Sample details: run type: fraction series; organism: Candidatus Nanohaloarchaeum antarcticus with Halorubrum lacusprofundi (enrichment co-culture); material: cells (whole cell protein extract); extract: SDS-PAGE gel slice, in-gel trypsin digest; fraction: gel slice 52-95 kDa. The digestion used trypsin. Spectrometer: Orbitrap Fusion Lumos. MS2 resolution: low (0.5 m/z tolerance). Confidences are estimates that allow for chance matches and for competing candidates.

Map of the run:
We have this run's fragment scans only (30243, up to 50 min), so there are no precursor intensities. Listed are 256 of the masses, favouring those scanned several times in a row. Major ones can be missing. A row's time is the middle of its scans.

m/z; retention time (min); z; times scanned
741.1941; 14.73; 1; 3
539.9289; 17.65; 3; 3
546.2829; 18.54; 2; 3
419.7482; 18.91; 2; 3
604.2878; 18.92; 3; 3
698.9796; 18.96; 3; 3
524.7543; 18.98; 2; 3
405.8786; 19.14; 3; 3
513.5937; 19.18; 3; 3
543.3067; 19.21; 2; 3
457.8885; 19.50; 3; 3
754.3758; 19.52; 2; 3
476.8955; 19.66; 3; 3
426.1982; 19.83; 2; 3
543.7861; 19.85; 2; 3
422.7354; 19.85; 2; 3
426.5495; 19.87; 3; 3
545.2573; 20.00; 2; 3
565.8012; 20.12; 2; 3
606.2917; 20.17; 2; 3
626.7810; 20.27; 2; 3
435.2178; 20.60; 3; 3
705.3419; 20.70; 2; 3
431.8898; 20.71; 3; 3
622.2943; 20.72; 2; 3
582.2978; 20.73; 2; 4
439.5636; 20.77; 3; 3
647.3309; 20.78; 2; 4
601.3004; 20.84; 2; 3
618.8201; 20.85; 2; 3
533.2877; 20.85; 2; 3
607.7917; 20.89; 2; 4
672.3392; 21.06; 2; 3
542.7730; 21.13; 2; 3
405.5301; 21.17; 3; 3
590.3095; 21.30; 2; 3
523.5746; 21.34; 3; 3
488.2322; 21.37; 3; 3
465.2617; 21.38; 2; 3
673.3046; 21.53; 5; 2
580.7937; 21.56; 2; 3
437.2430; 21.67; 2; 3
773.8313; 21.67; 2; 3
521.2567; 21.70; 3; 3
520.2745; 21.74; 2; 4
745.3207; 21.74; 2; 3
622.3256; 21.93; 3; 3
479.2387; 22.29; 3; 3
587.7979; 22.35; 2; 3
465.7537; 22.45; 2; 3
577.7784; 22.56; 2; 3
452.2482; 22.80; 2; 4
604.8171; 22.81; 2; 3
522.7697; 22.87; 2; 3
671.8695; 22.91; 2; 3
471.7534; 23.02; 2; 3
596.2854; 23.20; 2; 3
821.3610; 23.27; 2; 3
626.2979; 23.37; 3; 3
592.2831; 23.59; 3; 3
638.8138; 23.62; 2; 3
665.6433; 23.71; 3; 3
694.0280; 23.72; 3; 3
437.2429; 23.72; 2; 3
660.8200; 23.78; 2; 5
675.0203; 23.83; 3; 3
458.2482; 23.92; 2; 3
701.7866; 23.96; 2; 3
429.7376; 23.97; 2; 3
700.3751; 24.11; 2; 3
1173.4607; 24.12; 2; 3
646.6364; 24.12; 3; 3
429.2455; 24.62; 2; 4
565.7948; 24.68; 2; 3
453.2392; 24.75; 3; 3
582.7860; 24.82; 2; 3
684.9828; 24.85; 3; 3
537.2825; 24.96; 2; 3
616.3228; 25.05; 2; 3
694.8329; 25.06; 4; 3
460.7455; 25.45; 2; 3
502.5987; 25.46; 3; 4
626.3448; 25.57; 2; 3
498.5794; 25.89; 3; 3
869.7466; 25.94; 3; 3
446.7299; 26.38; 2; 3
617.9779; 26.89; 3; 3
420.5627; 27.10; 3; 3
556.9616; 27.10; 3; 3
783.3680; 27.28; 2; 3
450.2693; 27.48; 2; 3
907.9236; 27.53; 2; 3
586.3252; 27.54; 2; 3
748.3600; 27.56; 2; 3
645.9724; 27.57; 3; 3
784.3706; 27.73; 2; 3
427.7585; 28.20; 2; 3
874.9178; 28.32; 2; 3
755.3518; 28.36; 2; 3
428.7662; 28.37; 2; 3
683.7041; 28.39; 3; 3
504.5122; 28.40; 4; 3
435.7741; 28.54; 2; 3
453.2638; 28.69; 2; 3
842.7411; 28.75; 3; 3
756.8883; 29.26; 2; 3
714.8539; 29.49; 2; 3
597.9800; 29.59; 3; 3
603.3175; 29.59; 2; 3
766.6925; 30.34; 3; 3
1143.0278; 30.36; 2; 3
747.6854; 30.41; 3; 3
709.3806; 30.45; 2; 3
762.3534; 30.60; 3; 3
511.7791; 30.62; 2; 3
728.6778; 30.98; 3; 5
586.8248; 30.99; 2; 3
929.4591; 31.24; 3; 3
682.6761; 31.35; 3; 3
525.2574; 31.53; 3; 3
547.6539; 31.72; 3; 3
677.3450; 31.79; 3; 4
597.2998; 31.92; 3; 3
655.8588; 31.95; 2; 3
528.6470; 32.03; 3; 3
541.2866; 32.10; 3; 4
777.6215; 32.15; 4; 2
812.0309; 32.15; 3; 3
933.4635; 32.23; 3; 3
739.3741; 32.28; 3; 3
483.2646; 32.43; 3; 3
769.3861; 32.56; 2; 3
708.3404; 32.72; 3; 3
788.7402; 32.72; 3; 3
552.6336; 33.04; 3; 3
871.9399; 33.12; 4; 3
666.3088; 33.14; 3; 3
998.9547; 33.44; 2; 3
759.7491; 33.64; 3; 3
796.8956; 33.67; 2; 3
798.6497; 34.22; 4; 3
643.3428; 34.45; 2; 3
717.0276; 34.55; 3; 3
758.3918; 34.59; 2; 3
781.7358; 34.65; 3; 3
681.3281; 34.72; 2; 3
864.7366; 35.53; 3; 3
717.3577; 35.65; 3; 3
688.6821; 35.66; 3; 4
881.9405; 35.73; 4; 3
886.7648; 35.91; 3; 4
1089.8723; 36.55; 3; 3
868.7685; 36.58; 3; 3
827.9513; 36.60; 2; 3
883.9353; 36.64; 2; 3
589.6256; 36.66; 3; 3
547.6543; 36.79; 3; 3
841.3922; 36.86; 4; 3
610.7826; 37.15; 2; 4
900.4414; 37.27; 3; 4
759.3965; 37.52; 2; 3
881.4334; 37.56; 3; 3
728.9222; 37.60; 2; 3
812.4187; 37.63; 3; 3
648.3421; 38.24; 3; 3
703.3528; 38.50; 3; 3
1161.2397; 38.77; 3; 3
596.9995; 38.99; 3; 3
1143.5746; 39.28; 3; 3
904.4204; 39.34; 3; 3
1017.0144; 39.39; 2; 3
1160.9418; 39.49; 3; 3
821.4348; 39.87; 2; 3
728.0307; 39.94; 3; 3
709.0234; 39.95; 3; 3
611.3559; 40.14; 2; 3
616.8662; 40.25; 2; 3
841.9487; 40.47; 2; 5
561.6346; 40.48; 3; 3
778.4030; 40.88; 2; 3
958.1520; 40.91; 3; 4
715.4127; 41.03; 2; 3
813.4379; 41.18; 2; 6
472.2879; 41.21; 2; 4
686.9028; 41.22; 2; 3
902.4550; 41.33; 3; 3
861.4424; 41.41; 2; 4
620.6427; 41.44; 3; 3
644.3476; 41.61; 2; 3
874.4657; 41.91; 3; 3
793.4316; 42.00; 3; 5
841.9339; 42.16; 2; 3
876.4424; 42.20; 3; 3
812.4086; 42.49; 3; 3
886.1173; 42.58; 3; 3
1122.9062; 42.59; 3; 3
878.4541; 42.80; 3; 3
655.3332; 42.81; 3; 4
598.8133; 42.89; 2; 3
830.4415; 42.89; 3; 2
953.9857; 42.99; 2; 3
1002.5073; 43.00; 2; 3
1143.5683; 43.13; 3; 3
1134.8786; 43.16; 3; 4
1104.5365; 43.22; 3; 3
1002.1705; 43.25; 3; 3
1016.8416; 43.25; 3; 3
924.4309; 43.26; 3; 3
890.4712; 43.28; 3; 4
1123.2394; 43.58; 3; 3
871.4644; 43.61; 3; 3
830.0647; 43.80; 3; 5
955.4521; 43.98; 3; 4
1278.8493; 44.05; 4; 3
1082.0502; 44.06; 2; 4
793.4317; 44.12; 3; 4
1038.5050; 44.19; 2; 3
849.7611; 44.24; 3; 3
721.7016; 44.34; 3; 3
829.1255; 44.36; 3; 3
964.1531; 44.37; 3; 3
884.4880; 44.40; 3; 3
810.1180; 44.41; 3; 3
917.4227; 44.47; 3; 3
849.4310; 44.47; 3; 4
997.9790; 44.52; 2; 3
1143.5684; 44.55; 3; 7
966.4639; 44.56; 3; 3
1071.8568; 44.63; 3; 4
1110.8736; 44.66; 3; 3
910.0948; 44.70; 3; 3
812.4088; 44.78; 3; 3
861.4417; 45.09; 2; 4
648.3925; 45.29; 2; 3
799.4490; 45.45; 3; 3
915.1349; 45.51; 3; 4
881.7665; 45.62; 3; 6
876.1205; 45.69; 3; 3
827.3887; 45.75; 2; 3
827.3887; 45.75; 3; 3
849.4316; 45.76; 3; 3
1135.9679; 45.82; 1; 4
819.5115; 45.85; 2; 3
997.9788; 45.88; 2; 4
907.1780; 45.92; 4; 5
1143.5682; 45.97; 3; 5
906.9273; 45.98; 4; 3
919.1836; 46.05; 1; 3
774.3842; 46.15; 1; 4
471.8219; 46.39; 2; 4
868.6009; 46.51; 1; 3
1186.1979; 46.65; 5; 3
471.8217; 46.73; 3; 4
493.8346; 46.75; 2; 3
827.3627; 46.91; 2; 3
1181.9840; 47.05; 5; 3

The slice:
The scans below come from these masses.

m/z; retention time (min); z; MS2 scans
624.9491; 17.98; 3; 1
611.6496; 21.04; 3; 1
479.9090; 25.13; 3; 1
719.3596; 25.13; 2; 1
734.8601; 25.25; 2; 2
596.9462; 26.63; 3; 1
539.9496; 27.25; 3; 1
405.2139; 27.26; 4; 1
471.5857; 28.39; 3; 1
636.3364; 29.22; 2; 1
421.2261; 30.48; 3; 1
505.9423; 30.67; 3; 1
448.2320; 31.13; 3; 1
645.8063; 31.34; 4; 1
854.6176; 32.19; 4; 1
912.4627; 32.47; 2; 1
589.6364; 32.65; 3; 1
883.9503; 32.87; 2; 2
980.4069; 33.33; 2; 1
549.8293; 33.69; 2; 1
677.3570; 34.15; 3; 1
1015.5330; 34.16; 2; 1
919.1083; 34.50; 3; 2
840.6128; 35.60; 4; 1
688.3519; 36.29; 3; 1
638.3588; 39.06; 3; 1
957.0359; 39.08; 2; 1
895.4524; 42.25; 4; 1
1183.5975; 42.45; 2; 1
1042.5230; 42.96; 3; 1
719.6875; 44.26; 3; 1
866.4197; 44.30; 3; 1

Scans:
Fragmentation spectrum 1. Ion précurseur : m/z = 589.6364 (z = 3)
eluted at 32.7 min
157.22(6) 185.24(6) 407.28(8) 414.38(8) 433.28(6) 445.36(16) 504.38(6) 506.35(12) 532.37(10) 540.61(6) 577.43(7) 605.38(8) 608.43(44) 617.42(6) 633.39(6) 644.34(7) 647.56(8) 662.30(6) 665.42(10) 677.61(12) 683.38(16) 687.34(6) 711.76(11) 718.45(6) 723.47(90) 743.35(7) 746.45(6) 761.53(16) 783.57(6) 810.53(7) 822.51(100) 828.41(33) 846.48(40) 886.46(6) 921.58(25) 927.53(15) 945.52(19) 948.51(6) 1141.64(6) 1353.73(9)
Suggested sequence: ALQTPDGYVVDYGAVAK [99%]
Matched peaks: 157.22 is a2; 185.24 is b2; 414.38 is b4; 445.36 is y5; 608.43 is y6; 665.42 is b7-H2O; 677.61 is y13++; 683.38 is b7; 723.47 is y7; 822.51 is y8; 828.41 is b8-H2O; 846.48 is b8; 921.58 is y9; 927.53 is b9-H2O; 945.52 is b9; 1353.73 is y13

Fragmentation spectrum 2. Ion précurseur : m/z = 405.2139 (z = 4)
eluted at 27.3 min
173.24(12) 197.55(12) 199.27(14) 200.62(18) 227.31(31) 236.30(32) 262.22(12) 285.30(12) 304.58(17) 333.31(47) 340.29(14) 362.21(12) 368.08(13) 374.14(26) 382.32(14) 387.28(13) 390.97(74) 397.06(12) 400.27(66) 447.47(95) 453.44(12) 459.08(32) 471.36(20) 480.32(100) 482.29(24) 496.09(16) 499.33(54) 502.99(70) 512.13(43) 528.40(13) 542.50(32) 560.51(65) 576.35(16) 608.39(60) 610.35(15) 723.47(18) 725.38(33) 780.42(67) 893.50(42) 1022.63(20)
Suggested sequence: DQRVPELGDKFASR [99%]
Matched peaks: 200.62 is b3++; 262.22 is y2; 333.31 is y3; 362.21 is y6++; 374.14 is y10+++; 390.97 is y7++; 400.27 is b3; 447.47 is y8++; 459.08 is y12+++; 471.36 is a4; 480.32 is y4; 482.29 is b4-NH3 or b13+++; 499.33 is b4; 512.13 is y9++; 560.51 is y10++; 608.39 is y5; 723.47 is y6; 725.38 is b6; 780.42 is y7; 893.50 is y8; 1022.63 is y9

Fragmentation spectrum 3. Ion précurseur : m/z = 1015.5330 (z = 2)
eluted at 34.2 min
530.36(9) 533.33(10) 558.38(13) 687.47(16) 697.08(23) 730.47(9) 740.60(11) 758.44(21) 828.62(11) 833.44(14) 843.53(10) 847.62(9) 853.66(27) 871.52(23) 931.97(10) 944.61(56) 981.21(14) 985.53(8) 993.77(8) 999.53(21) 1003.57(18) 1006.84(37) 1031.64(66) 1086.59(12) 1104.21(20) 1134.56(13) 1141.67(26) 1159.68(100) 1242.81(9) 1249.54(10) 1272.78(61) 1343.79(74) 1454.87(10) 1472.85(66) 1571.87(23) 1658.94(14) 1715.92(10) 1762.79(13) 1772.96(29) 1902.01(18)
Suggested sequence: KEGGSVEAIQSPSMLELVR [99%]
Matched peaks: 530.36 is a6; 558.38 is b6; 687.47 is b7; 730.47 is a8; 758.44 is b8; 843.53 is a9; 847.62 is y7; 871.52 is b9; 944.61 is y8; 999.53 is b10; 1006.84 is precursor-H2O++; 1031.64 is y9; 1086.59 is b11; 1141.67 is y10-H2O; 1159.68 is y10; 1272.78 is y11; 1343.79 is y12; 1454.87 is y13-H2O; 1472.85 is y13; 1571.87 is y14; 1658.94 is y15; 1715.92 is y16; 1772.96 is y17; 1902.01 is y18

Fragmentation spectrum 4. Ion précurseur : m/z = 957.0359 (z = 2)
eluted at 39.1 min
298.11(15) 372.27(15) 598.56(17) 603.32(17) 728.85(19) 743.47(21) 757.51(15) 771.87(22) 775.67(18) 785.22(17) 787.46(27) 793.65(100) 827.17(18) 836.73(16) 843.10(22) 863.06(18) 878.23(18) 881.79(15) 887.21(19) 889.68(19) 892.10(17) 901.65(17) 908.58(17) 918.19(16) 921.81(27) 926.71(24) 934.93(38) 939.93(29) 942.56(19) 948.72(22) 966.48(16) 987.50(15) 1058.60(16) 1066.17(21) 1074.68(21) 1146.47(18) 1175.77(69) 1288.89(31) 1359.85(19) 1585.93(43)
Suggested sequence: LDVPEALTFDDVLLKPK [99%]
Matched peaks: 372.27 is y3; 598.56 is y5; 793.65 is y14++; 843.10 is y15++; 1074.68 is y9; 1175.77 is y10; 1288.89 is y11; 1359.85 is y12; 1585.93 is y14

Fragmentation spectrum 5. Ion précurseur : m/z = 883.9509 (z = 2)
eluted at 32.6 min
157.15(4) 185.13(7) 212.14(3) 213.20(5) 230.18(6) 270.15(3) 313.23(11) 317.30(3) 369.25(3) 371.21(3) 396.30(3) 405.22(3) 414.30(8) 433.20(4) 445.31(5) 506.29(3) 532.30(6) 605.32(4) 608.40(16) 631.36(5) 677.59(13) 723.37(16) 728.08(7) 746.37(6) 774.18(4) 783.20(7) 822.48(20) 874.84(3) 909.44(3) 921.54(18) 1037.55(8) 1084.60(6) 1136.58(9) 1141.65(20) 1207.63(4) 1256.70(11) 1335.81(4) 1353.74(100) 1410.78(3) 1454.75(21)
The same neutral mass as scan 1, at another charge and at about the same time. Recurring here: that scan's b4, y5, y6, y7, y8, y9, y13 and y13++.
Suggested sequence: ALQTPDGYVVDYGAVAK [99%]
Matched peaks: 157.15 is a2; 185.13 is b2; 313.23 is b3; 317.30 is y3; 371.21 is y4-NH3; 396.30 is b4-H2O; 414.30 is b4; 445.31 is y5; 608.40 is y6; 677.59 is y13++; 723.37 is y7; 728.08 is y14++; 822.48 is y8; 921.54 is y9; 1084.60 is y10; 1141.65 is y11; 1256.70 is y12; 1335.81 is y13-H2O; 1353.74 is y13; 1454.75 is y14

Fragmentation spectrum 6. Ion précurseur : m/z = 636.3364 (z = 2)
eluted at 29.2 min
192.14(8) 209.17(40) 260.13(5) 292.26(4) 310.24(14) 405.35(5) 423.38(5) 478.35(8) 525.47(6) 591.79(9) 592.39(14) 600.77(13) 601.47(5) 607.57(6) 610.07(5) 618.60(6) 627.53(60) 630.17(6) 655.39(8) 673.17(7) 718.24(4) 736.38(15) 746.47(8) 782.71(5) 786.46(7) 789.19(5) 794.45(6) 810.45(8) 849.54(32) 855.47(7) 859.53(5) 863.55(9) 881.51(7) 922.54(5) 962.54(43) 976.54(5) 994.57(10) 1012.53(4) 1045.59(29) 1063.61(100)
Suggested sequence: AHTIIEESMLK [99%]
Matched peaks: 192.14 is b2-NH3; 209.17 is b2; 260.13 is y2; 292.26 is b3-H2O; 310.24 is b3; 405.35 is b4-H2O; 423.38 is b4; 478.35 is y4; 591.79 is y10-H2O++; 600.77 is y10++; 627.53 is precursor-H2O++; 736.38 is y6; 794.45 is b7; 849.54 is y7; 863.55 is b8-H2O; 881.51 is b8; 962.54 is y8; 994.57 is b9-H2O; 1012.53 is b9; 1045.59 is y9-H2O; 1063.61 is y9

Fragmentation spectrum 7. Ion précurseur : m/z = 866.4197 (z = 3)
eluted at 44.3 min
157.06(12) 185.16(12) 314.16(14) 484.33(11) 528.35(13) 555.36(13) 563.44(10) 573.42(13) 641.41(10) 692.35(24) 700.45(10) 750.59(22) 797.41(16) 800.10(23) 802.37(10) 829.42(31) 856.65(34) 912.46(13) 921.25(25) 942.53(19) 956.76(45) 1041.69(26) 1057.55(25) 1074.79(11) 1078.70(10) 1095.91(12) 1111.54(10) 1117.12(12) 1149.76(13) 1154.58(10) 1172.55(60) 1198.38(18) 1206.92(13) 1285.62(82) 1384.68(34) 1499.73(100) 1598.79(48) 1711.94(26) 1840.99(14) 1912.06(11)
Suggested sequence: LADSEGLAELVDVLDDLHEETGEK [99%]
Matched peaks: 185.16 is b2; 555.36 is b6-H2O; 563.44 is y5; 573.42 is b6; 692.35 is y6; 750.59 is y13++; 800.10 is y14++; 829.42 is y7; 856.65 is y15++; 921.25 is y16++; 942.53 is y8; 956.76 is y17++; 1041.69 is y19++; 1057.55 is y9; 1149.76 is y21++; 1154.58 is y10-H2O; 1172.55 is y10; 1206.92 is y22++; 1285.62 is y11; 1384.68 is y12; 1499.73 is y13; 1598.79 is y14; 1711.94 is y15; 1840.99 is y16; 1912.06 is y17

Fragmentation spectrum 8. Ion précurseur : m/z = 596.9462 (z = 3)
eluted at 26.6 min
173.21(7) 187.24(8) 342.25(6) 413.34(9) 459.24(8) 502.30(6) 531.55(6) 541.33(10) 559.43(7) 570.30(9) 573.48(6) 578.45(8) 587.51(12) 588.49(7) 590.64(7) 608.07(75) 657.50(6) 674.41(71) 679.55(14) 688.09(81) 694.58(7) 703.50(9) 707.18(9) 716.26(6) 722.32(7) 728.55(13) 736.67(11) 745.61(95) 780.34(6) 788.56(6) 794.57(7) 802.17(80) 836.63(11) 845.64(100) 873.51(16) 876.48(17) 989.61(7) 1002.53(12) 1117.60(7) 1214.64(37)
Suggested sequence: VSIDC[+57.0215]PDEAKPGVMDR [99%]
Matched peaks: 187.24 is b2; 608.07 is y11++; 674.41 is y6; 688.09 is y12++; 736.67 is y13-H2O++ or y13-NH3++; 745.61 is y13++; 802.17 is y14++; 836.63 is y15-H2O++; 845.64 is y15++; 873.51 is y8; 1002.53 is y9; 1117.60 is y10; 1214.64 is y11

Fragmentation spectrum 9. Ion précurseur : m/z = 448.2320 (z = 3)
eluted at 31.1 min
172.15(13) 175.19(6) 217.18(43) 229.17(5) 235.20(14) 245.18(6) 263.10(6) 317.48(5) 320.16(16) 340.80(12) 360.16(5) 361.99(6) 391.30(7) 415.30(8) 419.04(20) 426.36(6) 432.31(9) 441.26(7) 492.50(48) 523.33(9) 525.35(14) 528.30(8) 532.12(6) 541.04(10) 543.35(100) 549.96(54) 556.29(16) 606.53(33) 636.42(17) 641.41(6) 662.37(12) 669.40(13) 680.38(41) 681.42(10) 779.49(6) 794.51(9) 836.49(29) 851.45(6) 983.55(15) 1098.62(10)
Suggested sequence: MLDFGVHPPTTK [99%]
Matched peaks: 175.19 is y3++; 217.18 is a2; 245.18 is b2; 340.80 is y6++; 360.16 is b3; 419.04 is y8++; 492.50 is y9++; 525.35 is y5-H2O; 541.04 is y10-H2O++; 543.35 is y5; 549.96 is y10++; 606.53 is y11++; 662.37 is y6-H2O; 680.38 is y6; 681.42 is y6 isotope; 779.49 is y7; 836.49 is y8; 983.55 is y9; 1098.62 is y10

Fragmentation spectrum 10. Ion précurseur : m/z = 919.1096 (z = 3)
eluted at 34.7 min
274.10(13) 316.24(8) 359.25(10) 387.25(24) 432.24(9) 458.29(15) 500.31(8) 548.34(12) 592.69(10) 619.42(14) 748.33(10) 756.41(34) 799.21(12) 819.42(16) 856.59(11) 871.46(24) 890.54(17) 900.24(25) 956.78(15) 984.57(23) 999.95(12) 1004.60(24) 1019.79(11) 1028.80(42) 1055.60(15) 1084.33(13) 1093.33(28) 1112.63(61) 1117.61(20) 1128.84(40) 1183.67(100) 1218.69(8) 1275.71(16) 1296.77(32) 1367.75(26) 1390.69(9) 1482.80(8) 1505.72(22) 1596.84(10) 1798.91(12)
Suggested sequence: ISDALAEGSLSDNDAIAGALDHAASTGGR [99%]
Matched peaks: 316.24 is b3; 359.25 is a4; 387.25 is b4; 500.31 is b5; 548.34 is y6; 592.69 is y13++; 619.42 is y7; 756.41 is y8; 799.21 is y17++; 856.59 is y18++; 871.46 is y9; 900.24 is y19++; 956.78 is y20++; 984.57 is y10; 999.95 is y21++; 1019.79 is y22-H2O++; 1028.80 is y22++; 1055.60 is y11; 1093.33 is y23++; 1112.63 is y12; 1128.84 is y24++; 1183.67 is y13; 1296.77 is y14; 1367.75 is y15; 1482.80 is y16; 1596.84 is y17; 1798.91 is y19

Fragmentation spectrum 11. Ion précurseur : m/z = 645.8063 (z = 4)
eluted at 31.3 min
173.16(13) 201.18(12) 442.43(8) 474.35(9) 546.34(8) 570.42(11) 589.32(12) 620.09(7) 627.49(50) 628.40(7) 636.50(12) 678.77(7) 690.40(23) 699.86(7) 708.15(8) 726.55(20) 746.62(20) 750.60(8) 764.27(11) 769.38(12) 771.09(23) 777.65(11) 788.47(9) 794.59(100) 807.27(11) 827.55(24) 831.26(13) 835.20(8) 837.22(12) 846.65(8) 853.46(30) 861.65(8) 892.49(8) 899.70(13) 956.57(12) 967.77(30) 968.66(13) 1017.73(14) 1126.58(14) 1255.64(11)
Suggested sequence: AEAAGFVHEDGKIEC[+57.0215]LYTDGELR [99%]
Matched peaks: 173.16 is a2; 201.18 is b2; 474.35 is y4; 589.32 is y5; 678.77 is y17+++; 690.40 is y6; 777.65 is y13++; 835.20 is y14++; 837.22 is y22+++; 853.46 is y7; 899.70 is y15++; 967.77 is y16++; 1017.73 is y17++; 1126.58 is y9; 1255.64 is y10

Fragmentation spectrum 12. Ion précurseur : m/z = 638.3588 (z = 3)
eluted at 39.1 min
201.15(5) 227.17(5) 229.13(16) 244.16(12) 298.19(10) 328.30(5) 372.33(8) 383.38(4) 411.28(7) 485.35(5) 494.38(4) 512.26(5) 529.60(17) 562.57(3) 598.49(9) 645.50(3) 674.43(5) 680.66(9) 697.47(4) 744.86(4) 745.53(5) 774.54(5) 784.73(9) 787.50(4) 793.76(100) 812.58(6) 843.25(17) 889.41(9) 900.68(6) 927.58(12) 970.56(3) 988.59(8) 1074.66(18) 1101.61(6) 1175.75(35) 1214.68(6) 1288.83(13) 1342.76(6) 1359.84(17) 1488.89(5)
Same neutral mass as scan 4, in a different charge state and at about the same time. Shared peaks include that scan's y3, y5, y9, y10, y11, y12, y14++ and y15++.
Suggested sequence: LDVPEALTFDDVLLKPK [99%]
Matched peaks: 201.15 is a2; 227.17 is y2-NH3; 229.13 is b2; 244.16 is y2; 328.30 is b3; 372.33 is y3; 411.28 is b8-H2O++; 529.60 is y14+++ or y9-NH3++; 562.57 is y15+++; 598.49 is y5; 680.66 is y12++; 697.47 is y6; 744.86 is y13++; 784.73 is y14-H2O++; 793.76 is y14++; 812.58 is y7; 843.25 is y15++; 900.68 is y16++; 927.58 is y8; 1074.66 is y9; 1101.61 is b10; 1175.75 is y10; 1288.83 is y11; 1342.76 is y12-NH3; 1359.84 is y12; 1488.89 is y13

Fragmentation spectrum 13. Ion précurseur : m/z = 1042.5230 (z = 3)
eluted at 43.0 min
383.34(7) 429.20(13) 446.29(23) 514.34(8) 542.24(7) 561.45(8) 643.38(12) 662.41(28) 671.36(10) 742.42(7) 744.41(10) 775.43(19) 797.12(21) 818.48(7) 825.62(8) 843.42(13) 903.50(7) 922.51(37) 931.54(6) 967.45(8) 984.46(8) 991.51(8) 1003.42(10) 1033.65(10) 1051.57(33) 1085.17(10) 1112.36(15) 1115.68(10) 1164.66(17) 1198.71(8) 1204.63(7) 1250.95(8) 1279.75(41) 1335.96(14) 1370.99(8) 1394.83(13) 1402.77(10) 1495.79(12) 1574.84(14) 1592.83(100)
Suggested sequence: EATVLFTVQNTESLPTDDLEFITDGTIR [90%]
Matched peaks: 383.34 is b4-H2O; 429.20 is y4-NH3; 446.29 is y4; 514.34 is b5; 561.45 is y5; 643.38 is b6-H2O; 662.41 is y6; 744.41 is b7-H2O; 775.43 is y7; 797.12 is y14++; 843.42 is b8-H2O; 922.51 is y8; 1033.65 is y9-H2O; 1051.57 is y9; 1164.66 is y10; 1204.63 is b11; 1279.75 is y11; 1394.83 is y12; 1402.77 is b13-H2O; 1495.79 is y13; 1574.84 is y14-H2O; 1592.83 is y14

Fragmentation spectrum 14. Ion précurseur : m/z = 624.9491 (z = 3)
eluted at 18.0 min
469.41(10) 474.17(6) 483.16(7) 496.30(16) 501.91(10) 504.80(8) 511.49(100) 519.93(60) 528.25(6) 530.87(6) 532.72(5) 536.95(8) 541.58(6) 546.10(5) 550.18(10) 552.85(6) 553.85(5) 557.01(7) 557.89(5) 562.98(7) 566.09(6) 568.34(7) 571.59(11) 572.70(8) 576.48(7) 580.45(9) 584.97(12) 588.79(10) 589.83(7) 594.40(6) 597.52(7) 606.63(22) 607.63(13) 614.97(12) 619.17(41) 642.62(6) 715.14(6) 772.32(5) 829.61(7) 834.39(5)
Suggested sequence: QSNDESIHQHNAHAER [90%]
Matched peaks: 511.49 is b9-H2O++; 519.93 is b9++; 550.18 is y9++; 588.79 is b10++; 606.63 is y10++; 619.17 is precursor-H2O+++; 834.39 is y7

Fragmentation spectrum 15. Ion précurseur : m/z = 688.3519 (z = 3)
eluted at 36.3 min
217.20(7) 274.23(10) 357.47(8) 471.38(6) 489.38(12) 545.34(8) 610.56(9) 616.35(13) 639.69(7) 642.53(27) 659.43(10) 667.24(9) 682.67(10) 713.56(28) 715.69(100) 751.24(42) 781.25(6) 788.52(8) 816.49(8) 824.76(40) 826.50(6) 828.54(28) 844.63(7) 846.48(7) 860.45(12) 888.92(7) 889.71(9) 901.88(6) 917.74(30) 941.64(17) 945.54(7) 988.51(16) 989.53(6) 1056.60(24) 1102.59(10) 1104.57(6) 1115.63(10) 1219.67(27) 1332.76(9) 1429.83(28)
Suggested sequence: AGTGEFAPLYDLDAPLREK [99%]
Matched peaks: 357.47 is y6++; 610.56 is y10++; 616.35 is b7-H2O; 642.53 is y5; 667.24 is y11++ or b13-H2O++; 682.67 is precursor-H2O+++; 713.56 is y6; 715.69 is y12++; 751.24 is y13++; 816.49 is b16++; 824.76 is y14++; 826.50 is b9-H2O; 828.54 is y7; 844.63 is b9; 888.92 is y15++; 917.74 is y16++; 941.64 is y8; 1056.60 is y9; 1104.57 is b11-H2O; 1219.67 is y10; 1332.76 is y11; 1429.83 is y12

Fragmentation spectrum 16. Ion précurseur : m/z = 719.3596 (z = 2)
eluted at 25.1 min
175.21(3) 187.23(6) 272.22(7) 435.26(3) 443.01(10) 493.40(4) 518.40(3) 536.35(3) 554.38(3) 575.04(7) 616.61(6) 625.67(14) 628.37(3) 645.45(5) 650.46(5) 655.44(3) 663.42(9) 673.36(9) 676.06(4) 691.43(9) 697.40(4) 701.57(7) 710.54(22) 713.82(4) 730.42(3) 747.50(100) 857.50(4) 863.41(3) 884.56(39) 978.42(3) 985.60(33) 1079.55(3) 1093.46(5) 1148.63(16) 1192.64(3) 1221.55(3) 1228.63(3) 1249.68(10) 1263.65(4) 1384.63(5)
Suggested sequence: STTYTHPYQLAR [99%]
Matched peaks: 175.21 is y1; 272.22 is b3-H2O; 435.26 is b4-H2O; 443.01 is y7++; 493.40 is y8++; 536.35 is b5-H2O; 554.38 is b5; 575.04 is y9++; 625.67 is y10++; 650.46 is y5; 663.42 is a6; 673.36 is b6-H2O; 676.06 is y11++; 691.43 is b6; 710.54 is precursor-H2O++; 730.42 is y6-NH3; 747.50 is y6; 884.56 is y7; 985.60 is y8; 1079.55 is b9; 1148.63 is y9; 1192.64 is b10; 1249.68 is y10; 1263.65 is b11

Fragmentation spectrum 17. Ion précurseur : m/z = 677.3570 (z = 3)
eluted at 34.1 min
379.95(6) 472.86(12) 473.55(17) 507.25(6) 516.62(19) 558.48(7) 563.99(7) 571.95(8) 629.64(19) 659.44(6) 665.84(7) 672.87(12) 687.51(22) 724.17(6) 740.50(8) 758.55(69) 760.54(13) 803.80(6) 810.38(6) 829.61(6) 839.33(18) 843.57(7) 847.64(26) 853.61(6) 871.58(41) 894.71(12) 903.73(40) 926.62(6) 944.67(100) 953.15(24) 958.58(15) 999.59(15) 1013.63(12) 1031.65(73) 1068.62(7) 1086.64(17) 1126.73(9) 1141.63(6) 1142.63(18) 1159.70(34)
Same neutral mass as scan 3, in a different charge state and at about the same time. Recurring here: that scan's b7, b9, b10, b11, y7, y8, y9 and y10.
Suggested sequence: KEGGSVEAIQSPSMLELVR [99%]
Matched peaks: 379.95 is b8++; 472.86 is y8++; 516.62 is y9++; 558.48 is b6; 629.64 is y5; 659.44 is a7; 687.51 is b7; 740.50 is b8-H2O; 760.54 is y6; 829.61 is y7-H2O; 847.64 is y7; 853.61 is b9-H2O; 871.58 is b9; 926.62 is y8-H2O; 944.67 is y8; 999.59 is b10; 1013.63 is y9-H2O; 1031.65 is y9; 1068.62 is b11-H2O; 1086.64 is b11; 1141.63 is y10-H2O; 1159.70 is y10

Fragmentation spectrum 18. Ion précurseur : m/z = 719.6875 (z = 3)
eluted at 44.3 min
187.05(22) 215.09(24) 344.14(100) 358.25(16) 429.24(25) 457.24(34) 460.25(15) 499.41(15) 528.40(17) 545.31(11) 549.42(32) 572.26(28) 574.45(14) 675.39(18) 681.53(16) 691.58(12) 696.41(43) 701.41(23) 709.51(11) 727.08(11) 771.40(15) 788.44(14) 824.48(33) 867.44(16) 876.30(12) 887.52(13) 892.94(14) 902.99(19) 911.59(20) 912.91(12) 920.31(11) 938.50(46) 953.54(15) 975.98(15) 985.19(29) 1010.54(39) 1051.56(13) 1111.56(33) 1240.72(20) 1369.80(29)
Suggested sequence: DVEIAFIEETGEQFGFGLR [99%]
Matched peaks: 187.05 is a2; 215.09 is b2; 344.14 is b3; 429.24 is a4; 457.24 is b4; 528.40 is b5; 549.42 is y5; 574.45 is b10++; 675.39 is b6; 696.41 is y6; 788.44 is b7; 824.48 is y7; 953.54 is y8; 1010.54 is y9; 1111.56 is y10; 1240.72 is y11; 1369.80 is y12

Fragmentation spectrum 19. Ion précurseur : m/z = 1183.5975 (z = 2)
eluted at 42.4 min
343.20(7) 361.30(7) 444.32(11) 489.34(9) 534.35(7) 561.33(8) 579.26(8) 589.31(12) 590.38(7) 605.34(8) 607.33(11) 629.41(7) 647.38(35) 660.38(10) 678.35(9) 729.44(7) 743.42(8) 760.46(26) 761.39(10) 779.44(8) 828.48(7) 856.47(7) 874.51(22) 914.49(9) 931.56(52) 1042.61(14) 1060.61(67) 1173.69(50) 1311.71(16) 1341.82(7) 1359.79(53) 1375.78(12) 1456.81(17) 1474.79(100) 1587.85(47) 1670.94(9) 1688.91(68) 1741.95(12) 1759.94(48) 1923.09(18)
Suggested sequence: GVADTYATIDWIEGNLGTQLTK [99%]
Matched peaks: 343.20 is b4; 361.30 is y3; 444.32 is b5; 489.34 is y4; 579.26 is a6; 589.31 is b6-H2O; 590.38 is y5; 607.33 is b6; 629.41 is y6-H2O; 647.38 is y6; 660.38 is b7-H2O; 678.35 is b7; 743.42 is y7-NH3; 760.46 is y7; 779.44 is b8; 856.47 is y8-H2O; 874.51 is y8 or b9-H2O; 914.49 is y9-NH3; 931.56 is y9; 1042.61 is y10-H2O; 1060.61 is y10; 1173.69 is y11; 1341.82 is y12-H2O; 1359.79 is y12; 1456.81 is y13-H2O; 1474.79 is y13; 1587.85 is y14; 1670.94 is y15-H2O; 1688.91 is y15; 1741.95 is y16-H2O; 1759.94 is y16; 1923.09 is y17

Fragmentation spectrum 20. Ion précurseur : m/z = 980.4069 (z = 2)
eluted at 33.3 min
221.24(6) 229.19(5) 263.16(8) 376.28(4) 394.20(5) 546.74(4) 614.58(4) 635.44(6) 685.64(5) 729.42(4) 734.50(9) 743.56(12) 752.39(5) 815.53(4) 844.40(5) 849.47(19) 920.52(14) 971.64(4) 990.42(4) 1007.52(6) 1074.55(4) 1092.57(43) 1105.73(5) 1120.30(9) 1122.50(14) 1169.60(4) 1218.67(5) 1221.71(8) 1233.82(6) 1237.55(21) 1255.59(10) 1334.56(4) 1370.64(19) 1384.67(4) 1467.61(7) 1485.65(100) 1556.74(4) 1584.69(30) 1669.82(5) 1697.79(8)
Suggested sequence: TFDDRVDAGDYDDVLDE [99%]
Matched peaks: 221.24 is a2; 263.16 is y2; 376.28 is y3; 635.44 is b5; 734.50 is b6; 743.56 is b13++; 849.47 is b7; 920.52 is b8; 971.64 is precursor-H2O++; 1074.55 is b10-H2O; 1092.57 is b10; 1237.55 is b11-H2O; 1255.59 is b11; 1370.64 is b12; 1467.61 is b13-H2O; 1485.65 is b13; 1556.74 is a14; 1584.69 is b14; 1669.82 is a15; 1697.79 is b15

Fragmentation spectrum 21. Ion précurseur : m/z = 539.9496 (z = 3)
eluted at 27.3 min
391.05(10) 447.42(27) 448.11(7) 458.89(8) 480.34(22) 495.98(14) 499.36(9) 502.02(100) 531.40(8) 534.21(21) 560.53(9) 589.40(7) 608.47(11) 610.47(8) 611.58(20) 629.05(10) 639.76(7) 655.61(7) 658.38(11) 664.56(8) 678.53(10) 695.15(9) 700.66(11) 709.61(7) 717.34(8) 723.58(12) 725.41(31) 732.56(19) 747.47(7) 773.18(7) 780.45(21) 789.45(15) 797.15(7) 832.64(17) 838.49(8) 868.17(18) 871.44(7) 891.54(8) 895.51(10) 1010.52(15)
Same neutral mass as scan 2, in a different charge state and at about the same time. Recurring here: scan 2's b6, y4, y5, y6, y7, y7++, y8++ and y10++.
Suggested sequence: DQRVPELGDKFASR [99%]
Matched peaks: 391.05 is y7++; 447.42 is y8++; 480.34 is y4; 499.36 is b4; 502.02 is y13+++; 534.21 is precursor-H2O+++; 560.53 is y10++; 608.47 is y5; 723.58 is y6; 725.41 is b6; 780.45 is y7; 838.49 is b7; 895.51 is b8; 1010.52 is b9

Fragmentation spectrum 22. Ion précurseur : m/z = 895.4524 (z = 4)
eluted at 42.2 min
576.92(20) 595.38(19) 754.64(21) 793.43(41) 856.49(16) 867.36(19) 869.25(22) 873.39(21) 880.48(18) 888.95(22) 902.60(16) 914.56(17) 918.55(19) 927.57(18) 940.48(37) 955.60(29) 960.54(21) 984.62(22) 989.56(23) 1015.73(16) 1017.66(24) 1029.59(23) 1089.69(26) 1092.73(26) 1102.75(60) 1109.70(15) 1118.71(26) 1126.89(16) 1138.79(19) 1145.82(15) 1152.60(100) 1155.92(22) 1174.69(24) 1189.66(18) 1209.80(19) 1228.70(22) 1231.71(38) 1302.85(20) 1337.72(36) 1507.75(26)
Suggested sequence: ISISGIREVFEAAGDDAINLGLGQPDFPTPDHAR [90%]
Matched peaks: 576.92 is y10++; 595.38 is y5; 754.64 is y14++; 793.43 is y7; 856.49 is b8; 927.57 is a9; 940.48 is y8; 955.60 is b9; 1017.66 is y19++; 1102.75 is b10; 1152.60 is y10; 1174.69 is y23++; 1231.71 is b11; 1302.85 is b12; 1337.72 is y12; 1507.75 is y14

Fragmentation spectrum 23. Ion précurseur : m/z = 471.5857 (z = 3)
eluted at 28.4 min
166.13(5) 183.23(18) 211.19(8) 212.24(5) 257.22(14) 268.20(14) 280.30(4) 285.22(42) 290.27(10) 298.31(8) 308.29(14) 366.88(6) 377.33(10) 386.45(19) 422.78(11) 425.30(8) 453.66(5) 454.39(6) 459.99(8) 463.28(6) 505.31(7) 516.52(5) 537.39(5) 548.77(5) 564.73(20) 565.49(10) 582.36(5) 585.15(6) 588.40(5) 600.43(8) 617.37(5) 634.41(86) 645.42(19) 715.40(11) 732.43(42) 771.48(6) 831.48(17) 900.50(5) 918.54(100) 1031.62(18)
Suggested sequence: FHPVSISGYHIR [99%]
Matched peaks: 257.22 is a2; 268.20 is b2-NH3; 285.22 is b2; 366.88 is y6++; 377.33 is y10+++; 425.30 is y3; 463.28 is b4-H2O; 516.52 is y9++; 564.73 is y10++; 588.40 is y4; 645.42 is y5; 715.40 is y6-NH3; 732.43 is y6; 1031.62 is y9

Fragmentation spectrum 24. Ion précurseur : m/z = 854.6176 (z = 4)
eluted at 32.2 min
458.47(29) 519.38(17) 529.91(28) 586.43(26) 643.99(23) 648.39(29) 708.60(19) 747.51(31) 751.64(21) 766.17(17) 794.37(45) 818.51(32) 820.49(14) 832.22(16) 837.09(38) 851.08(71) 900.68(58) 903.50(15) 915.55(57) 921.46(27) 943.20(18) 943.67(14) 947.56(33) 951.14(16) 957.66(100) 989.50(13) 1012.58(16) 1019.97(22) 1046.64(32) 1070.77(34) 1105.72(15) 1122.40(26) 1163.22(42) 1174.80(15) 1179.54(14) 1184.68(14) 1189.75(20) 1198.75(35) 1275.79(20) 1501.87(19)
Suggested sequence: unassigned

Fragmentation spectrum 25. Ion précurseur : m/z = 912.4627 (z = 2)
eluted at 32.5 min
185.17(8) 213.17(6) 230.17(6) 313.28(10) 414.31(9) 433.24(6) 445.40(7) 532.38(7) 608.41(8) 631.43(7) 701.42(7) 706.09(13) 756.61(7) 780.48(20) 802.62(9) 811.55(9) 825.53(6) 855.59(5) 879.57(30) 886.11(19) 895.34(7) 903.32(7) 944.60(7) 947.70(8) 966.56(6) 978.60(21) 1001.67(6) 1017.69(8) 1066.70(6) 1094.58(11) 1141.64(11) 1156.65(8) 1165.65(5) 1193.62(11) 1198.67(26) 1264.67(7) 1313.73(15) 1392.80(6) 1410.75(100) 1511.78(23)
Against scan 1, this peptide measures about 57.02 Da heavier. Recurring here: scan 1's b2, b4 and y5. Shifted by that mass, divided by the ion's charge: scan 1's y7 to 780.48, y8 to 879.57, y9 to 978.60, y13 to 1410.75, y13++ to 706.09.
Suggested sequence: ALQTPDGYVVD[+57.0215]YGAVAK [75%]; alternatively other [25%]
Matched peaks: 185.17 is b2; 313.28 is b3; 414.31 is b4; 445.40 is y5; 706.09 is y13++; 756.61 is y14++; 780.48 is y7; 811.55 is y15-H2O++; 879.57 is y8; 978.60 is y9; 1141.64 is y10; 1198.67 is y11; 1313.73 is y12; 1392.80 is y13-H2O; 1410.75 is y13; 1511.78 is y14

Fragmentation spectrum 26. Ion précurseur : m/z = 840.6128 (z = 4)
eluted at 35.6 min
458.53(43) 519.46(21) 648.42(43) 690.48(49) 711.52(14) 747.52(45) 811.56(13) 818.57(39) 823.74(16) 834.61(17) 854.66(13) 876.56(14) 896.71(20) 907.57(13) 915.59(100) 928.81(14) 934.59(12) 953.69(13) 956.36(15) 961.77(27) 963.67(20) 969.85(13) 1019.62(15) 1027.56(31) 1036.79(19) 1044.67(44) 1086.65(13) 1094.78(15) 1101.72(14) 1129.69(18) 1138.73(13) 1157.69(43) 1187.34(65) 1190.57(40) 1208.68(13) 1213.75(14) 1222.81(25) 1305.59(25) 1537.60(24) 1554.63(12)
Suggested sequence: DADSWEDHAYDTMKGSDYLGDAPAVEALC[+57.0215]R selected as M+1 [99%]
Matched peaks: 458.53 is y8++; 519.46 is y4; 648.42 is y5; 747.52 is y6; 818.57 is y7; 896.71 is b16-H2O++; 915.59 is y8; 956.36 is b8; 1027.56 is y19++ or b9; 1044.67 is b18++; 1101.72 is y10; 1129.69 is b20++; 1157.69 is y21-H2O++; 1187.34 is b21++; 1190.57 is b10; 1213.75 is b22-H2O++; 1222.81 is b22++; 1305.59 is b11; 1537.60 is b13

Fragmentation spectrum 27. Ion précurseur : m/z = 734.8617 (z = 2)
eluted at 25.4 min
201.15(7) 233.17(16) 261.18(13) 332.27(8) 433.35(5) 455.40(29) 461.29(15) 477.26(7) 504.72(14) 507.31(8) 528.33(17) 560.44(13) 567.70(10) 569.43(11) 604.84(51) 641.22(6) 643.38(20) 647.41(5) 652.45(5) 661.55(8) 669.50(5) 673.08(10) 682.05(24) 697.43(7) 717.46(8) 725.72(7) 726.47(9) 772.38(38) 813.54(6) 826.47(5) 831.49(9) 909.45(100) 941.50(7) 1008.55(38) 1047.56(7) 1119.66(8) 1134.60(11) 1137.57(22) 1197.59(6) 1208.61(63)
Suggested sequence: unknown

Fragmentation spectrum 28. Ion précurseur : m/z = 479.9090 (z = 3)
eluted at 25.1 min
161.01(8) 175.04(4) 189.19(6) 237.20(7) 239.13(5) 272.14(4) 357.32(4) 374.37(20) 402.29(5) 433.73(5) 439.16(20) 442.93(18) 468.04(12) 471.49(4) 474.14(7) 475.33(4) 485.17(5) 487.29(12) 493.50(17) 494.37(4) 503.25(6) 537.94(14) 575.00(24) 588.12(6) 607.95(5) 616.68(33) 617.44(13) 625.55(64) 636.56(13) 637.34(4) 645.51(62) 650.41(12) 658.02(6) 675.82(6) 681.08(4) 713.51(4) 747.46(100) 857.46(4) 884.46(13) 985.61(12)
The same neutral mass as scan 16, in a different charge state and at about the same time. Recurring here: that scan's y6, y7, y7++, y8, y8++, y9++, y10++ and y11++.
Suggested sequence: STTYTHPYQLAR [99%]
Matched peaks: 175.04 is y1; 189.19 is b2; 272.14 is b3-H2O; 374.37 is y6++; 442.93 is y7++; 487.29 is y4; 493.50 is y8++; 575.00 is y9++; 625.55 is y10++; 650.41 is y5; 675.82 is y11++; 747.46 is y6; 884.46 is y7; 985.61 is y8

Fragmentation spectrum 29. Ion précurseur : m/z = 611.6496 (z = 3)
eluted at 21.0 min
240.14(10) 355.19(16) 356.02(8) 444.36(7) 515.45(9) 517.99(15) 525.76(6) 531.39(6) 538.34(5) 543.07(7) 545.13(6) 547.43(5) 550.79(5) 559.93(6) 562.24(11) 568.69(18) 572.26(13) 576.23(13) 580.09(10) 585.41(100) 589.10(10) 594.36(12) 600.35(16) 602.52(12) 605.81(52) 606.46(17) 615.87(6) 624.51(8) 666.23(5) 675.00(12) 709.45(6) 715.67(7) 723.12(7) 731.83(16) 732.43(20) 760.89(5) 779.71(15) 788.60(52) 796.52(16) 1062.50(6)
Suggested sequence: EKLNTANHESGHAIVGR [99%]
Matched peaks: 240.14 is b2-H2O; 355.19 is y10+++ or y7++; 444.36 is y4; 515.45 is y5; 568.69 is y16+++; 589.10 is y11++; 605.81 is precursor-H2O+++; 624.51 is y12++; 675.00 is y13++; 709.45 is y7; 731.83 is y14++; 788.60 is y15++; 796.52 is y8; 1062.50 is y10

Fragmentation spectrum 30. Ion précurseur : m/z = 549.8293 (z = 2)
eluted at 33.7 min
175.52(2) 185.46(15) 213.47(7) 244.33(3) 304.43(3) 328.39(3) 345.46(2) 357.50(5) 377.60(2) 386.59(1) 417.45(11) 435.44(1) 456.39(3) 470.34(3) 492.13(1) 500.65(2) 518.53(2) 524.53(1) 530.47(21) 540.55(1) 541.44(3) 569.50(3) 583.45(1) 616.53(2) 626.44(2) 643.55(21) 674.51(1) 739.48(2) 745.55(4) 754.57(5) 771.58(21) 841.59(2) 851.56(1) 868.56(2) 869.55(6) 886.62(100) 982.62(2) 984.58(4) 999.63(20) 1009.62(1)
Suggested sequence: VLDQLILER [99%]
Matched peaks: 185.46 is a2; 213.47 is b2; 304.43 is y2; 328.39 is b3; 417.45 is y3; 456.39 is b4; 500.65 is y8++; 530.47 is y4; 569.50 is b5; 643.55 is y5; 754.57 is y6-NH3; 771.58 is y6; 869.55 is y7-NH3; 886.62 is y7; 999.63 is y8

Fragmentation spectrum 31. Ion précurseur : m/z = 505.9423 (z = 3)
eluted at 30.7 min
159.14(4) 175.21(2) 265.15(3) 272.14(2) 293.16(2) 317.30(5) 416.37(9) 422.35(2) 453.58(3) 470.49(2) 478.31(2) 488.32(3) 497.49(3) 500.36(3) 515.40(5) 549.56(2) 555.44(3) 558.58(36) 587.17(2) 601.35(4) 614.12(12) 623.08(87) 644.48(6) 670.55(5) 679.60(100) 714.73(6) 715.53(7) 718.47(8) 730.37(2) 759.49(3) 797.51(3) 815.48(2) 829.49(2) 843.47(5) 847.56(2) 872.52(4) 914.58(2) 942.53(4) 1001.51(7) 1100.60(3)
Suggested sequence: SAIESRLDEVVAAR [99%]
Matched peaks: 159.14 is b2; 175.21 is y1; 272.14 is b3; 317.30 is y3; 416.37 is y4; 488.32 is b5; 515.40 is y5; 558.58 is y10++; 614.12 is y11-H2O++; 623.08 is y11++; 670.55 is y12-H2O++; 679.60 is y12++; 759.49 is y7; 1001.51 is b9; 1100.60 is b10

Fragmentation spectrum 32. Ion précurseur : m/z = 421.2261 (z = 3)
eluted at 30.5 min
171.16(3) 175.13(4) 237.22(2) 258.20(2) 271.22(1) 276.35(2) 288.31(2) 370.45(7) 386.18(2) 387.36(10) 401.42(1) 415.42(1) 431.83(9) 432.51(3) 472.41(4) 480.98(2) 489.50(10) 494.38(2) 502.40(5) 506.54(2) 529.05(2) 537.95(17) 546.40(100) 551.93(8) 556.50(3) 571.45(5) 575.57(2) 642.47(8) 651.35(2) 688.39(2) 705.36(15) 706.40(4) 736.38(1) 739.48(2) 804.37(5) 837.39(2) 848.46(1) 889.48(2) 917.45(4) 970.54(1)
Suggested sequence: GLNDRGFDVLR [98%]
Matched peaks: 171.16 is b2; 175.13 is y1; 288.31 is y2; 387.36 is y3; 431.83 is y7++; 489.50 is y8++; 502.40 is y4; 546.40 is y9++; 556.50 is b5; 688.39 is y6-H2O

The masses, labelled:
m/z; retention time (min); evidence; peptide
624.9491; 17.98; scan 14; QSNDESIHQHNAHAER
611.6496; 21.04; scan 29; EKLNTANHESGHAIVGR
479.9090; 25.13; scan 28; STTYTHPYQLAR
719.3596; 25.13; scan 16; STTYTHPYQLAR
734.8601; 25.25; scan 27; not assigned
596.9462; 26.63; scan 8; VSIDC[+57.0215]PDEAKPGVMDR
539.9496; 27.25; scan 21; DQRVPELGDKFASR
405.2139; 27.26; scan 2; DQRVPELGDKFASR
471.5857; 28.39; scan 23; FHPVSISGYHIR
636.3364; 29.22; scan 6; AHTIIEESMLK
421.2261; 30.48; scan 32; GLNDRGFDVLR
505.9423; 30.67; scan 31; SAIESRLDEVVAAR
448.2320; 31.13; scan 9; MLDFGVHPPTTK
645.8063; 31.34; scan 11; AEAAGFVHEDGKIEC[+57.0215]LYTDGELR
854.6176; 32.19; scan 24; not assigned
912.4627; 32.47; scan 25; ALQTPDGYVVD[+57.0215]YGAVAK (uncertain)
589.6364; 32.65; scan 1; ALQTPDGYVVDYGAVAK
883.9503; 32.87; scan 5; ALQTPDGYVVDYGAVAK
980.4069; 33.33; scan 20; TFDDRVDAGDYDDVLDE
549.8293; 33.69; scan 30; VLDQLILER
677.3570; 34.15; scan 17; KEGGSVEAIQSPSMLELVR
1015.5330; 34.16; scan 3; KEGGSVEAIQSPSMLELVR
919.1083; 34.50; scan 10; ISDALAEGSLSDNDAIAGALDHAASTGGR
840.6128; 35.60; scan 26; DADSWEDHAYDTMKGSDYLGDAPAVEALC[+57.0215]R selected as M+1
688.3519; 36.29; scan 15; AGTGEFAPLYDLDAPLREK
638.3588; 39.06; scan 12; LDVPEALTFDDVLLKPK
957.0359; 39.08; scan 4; LDVPEALTFDDVLLKPK
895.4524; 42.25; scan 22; ISISGIREVFEAAGDDAINLGLGQPDFPTPDHAR
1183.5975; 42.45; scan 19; GVADTYATIDWIEGNLGTQLTK
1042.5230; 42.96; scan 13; EATVLFTVQNTESLPTDDLEFITDGTIR
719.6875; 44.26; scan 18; DVEIAFIEETGEQFGFGLR
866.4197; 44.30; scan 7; LADSEGLAELVDVLDDLHEETGEK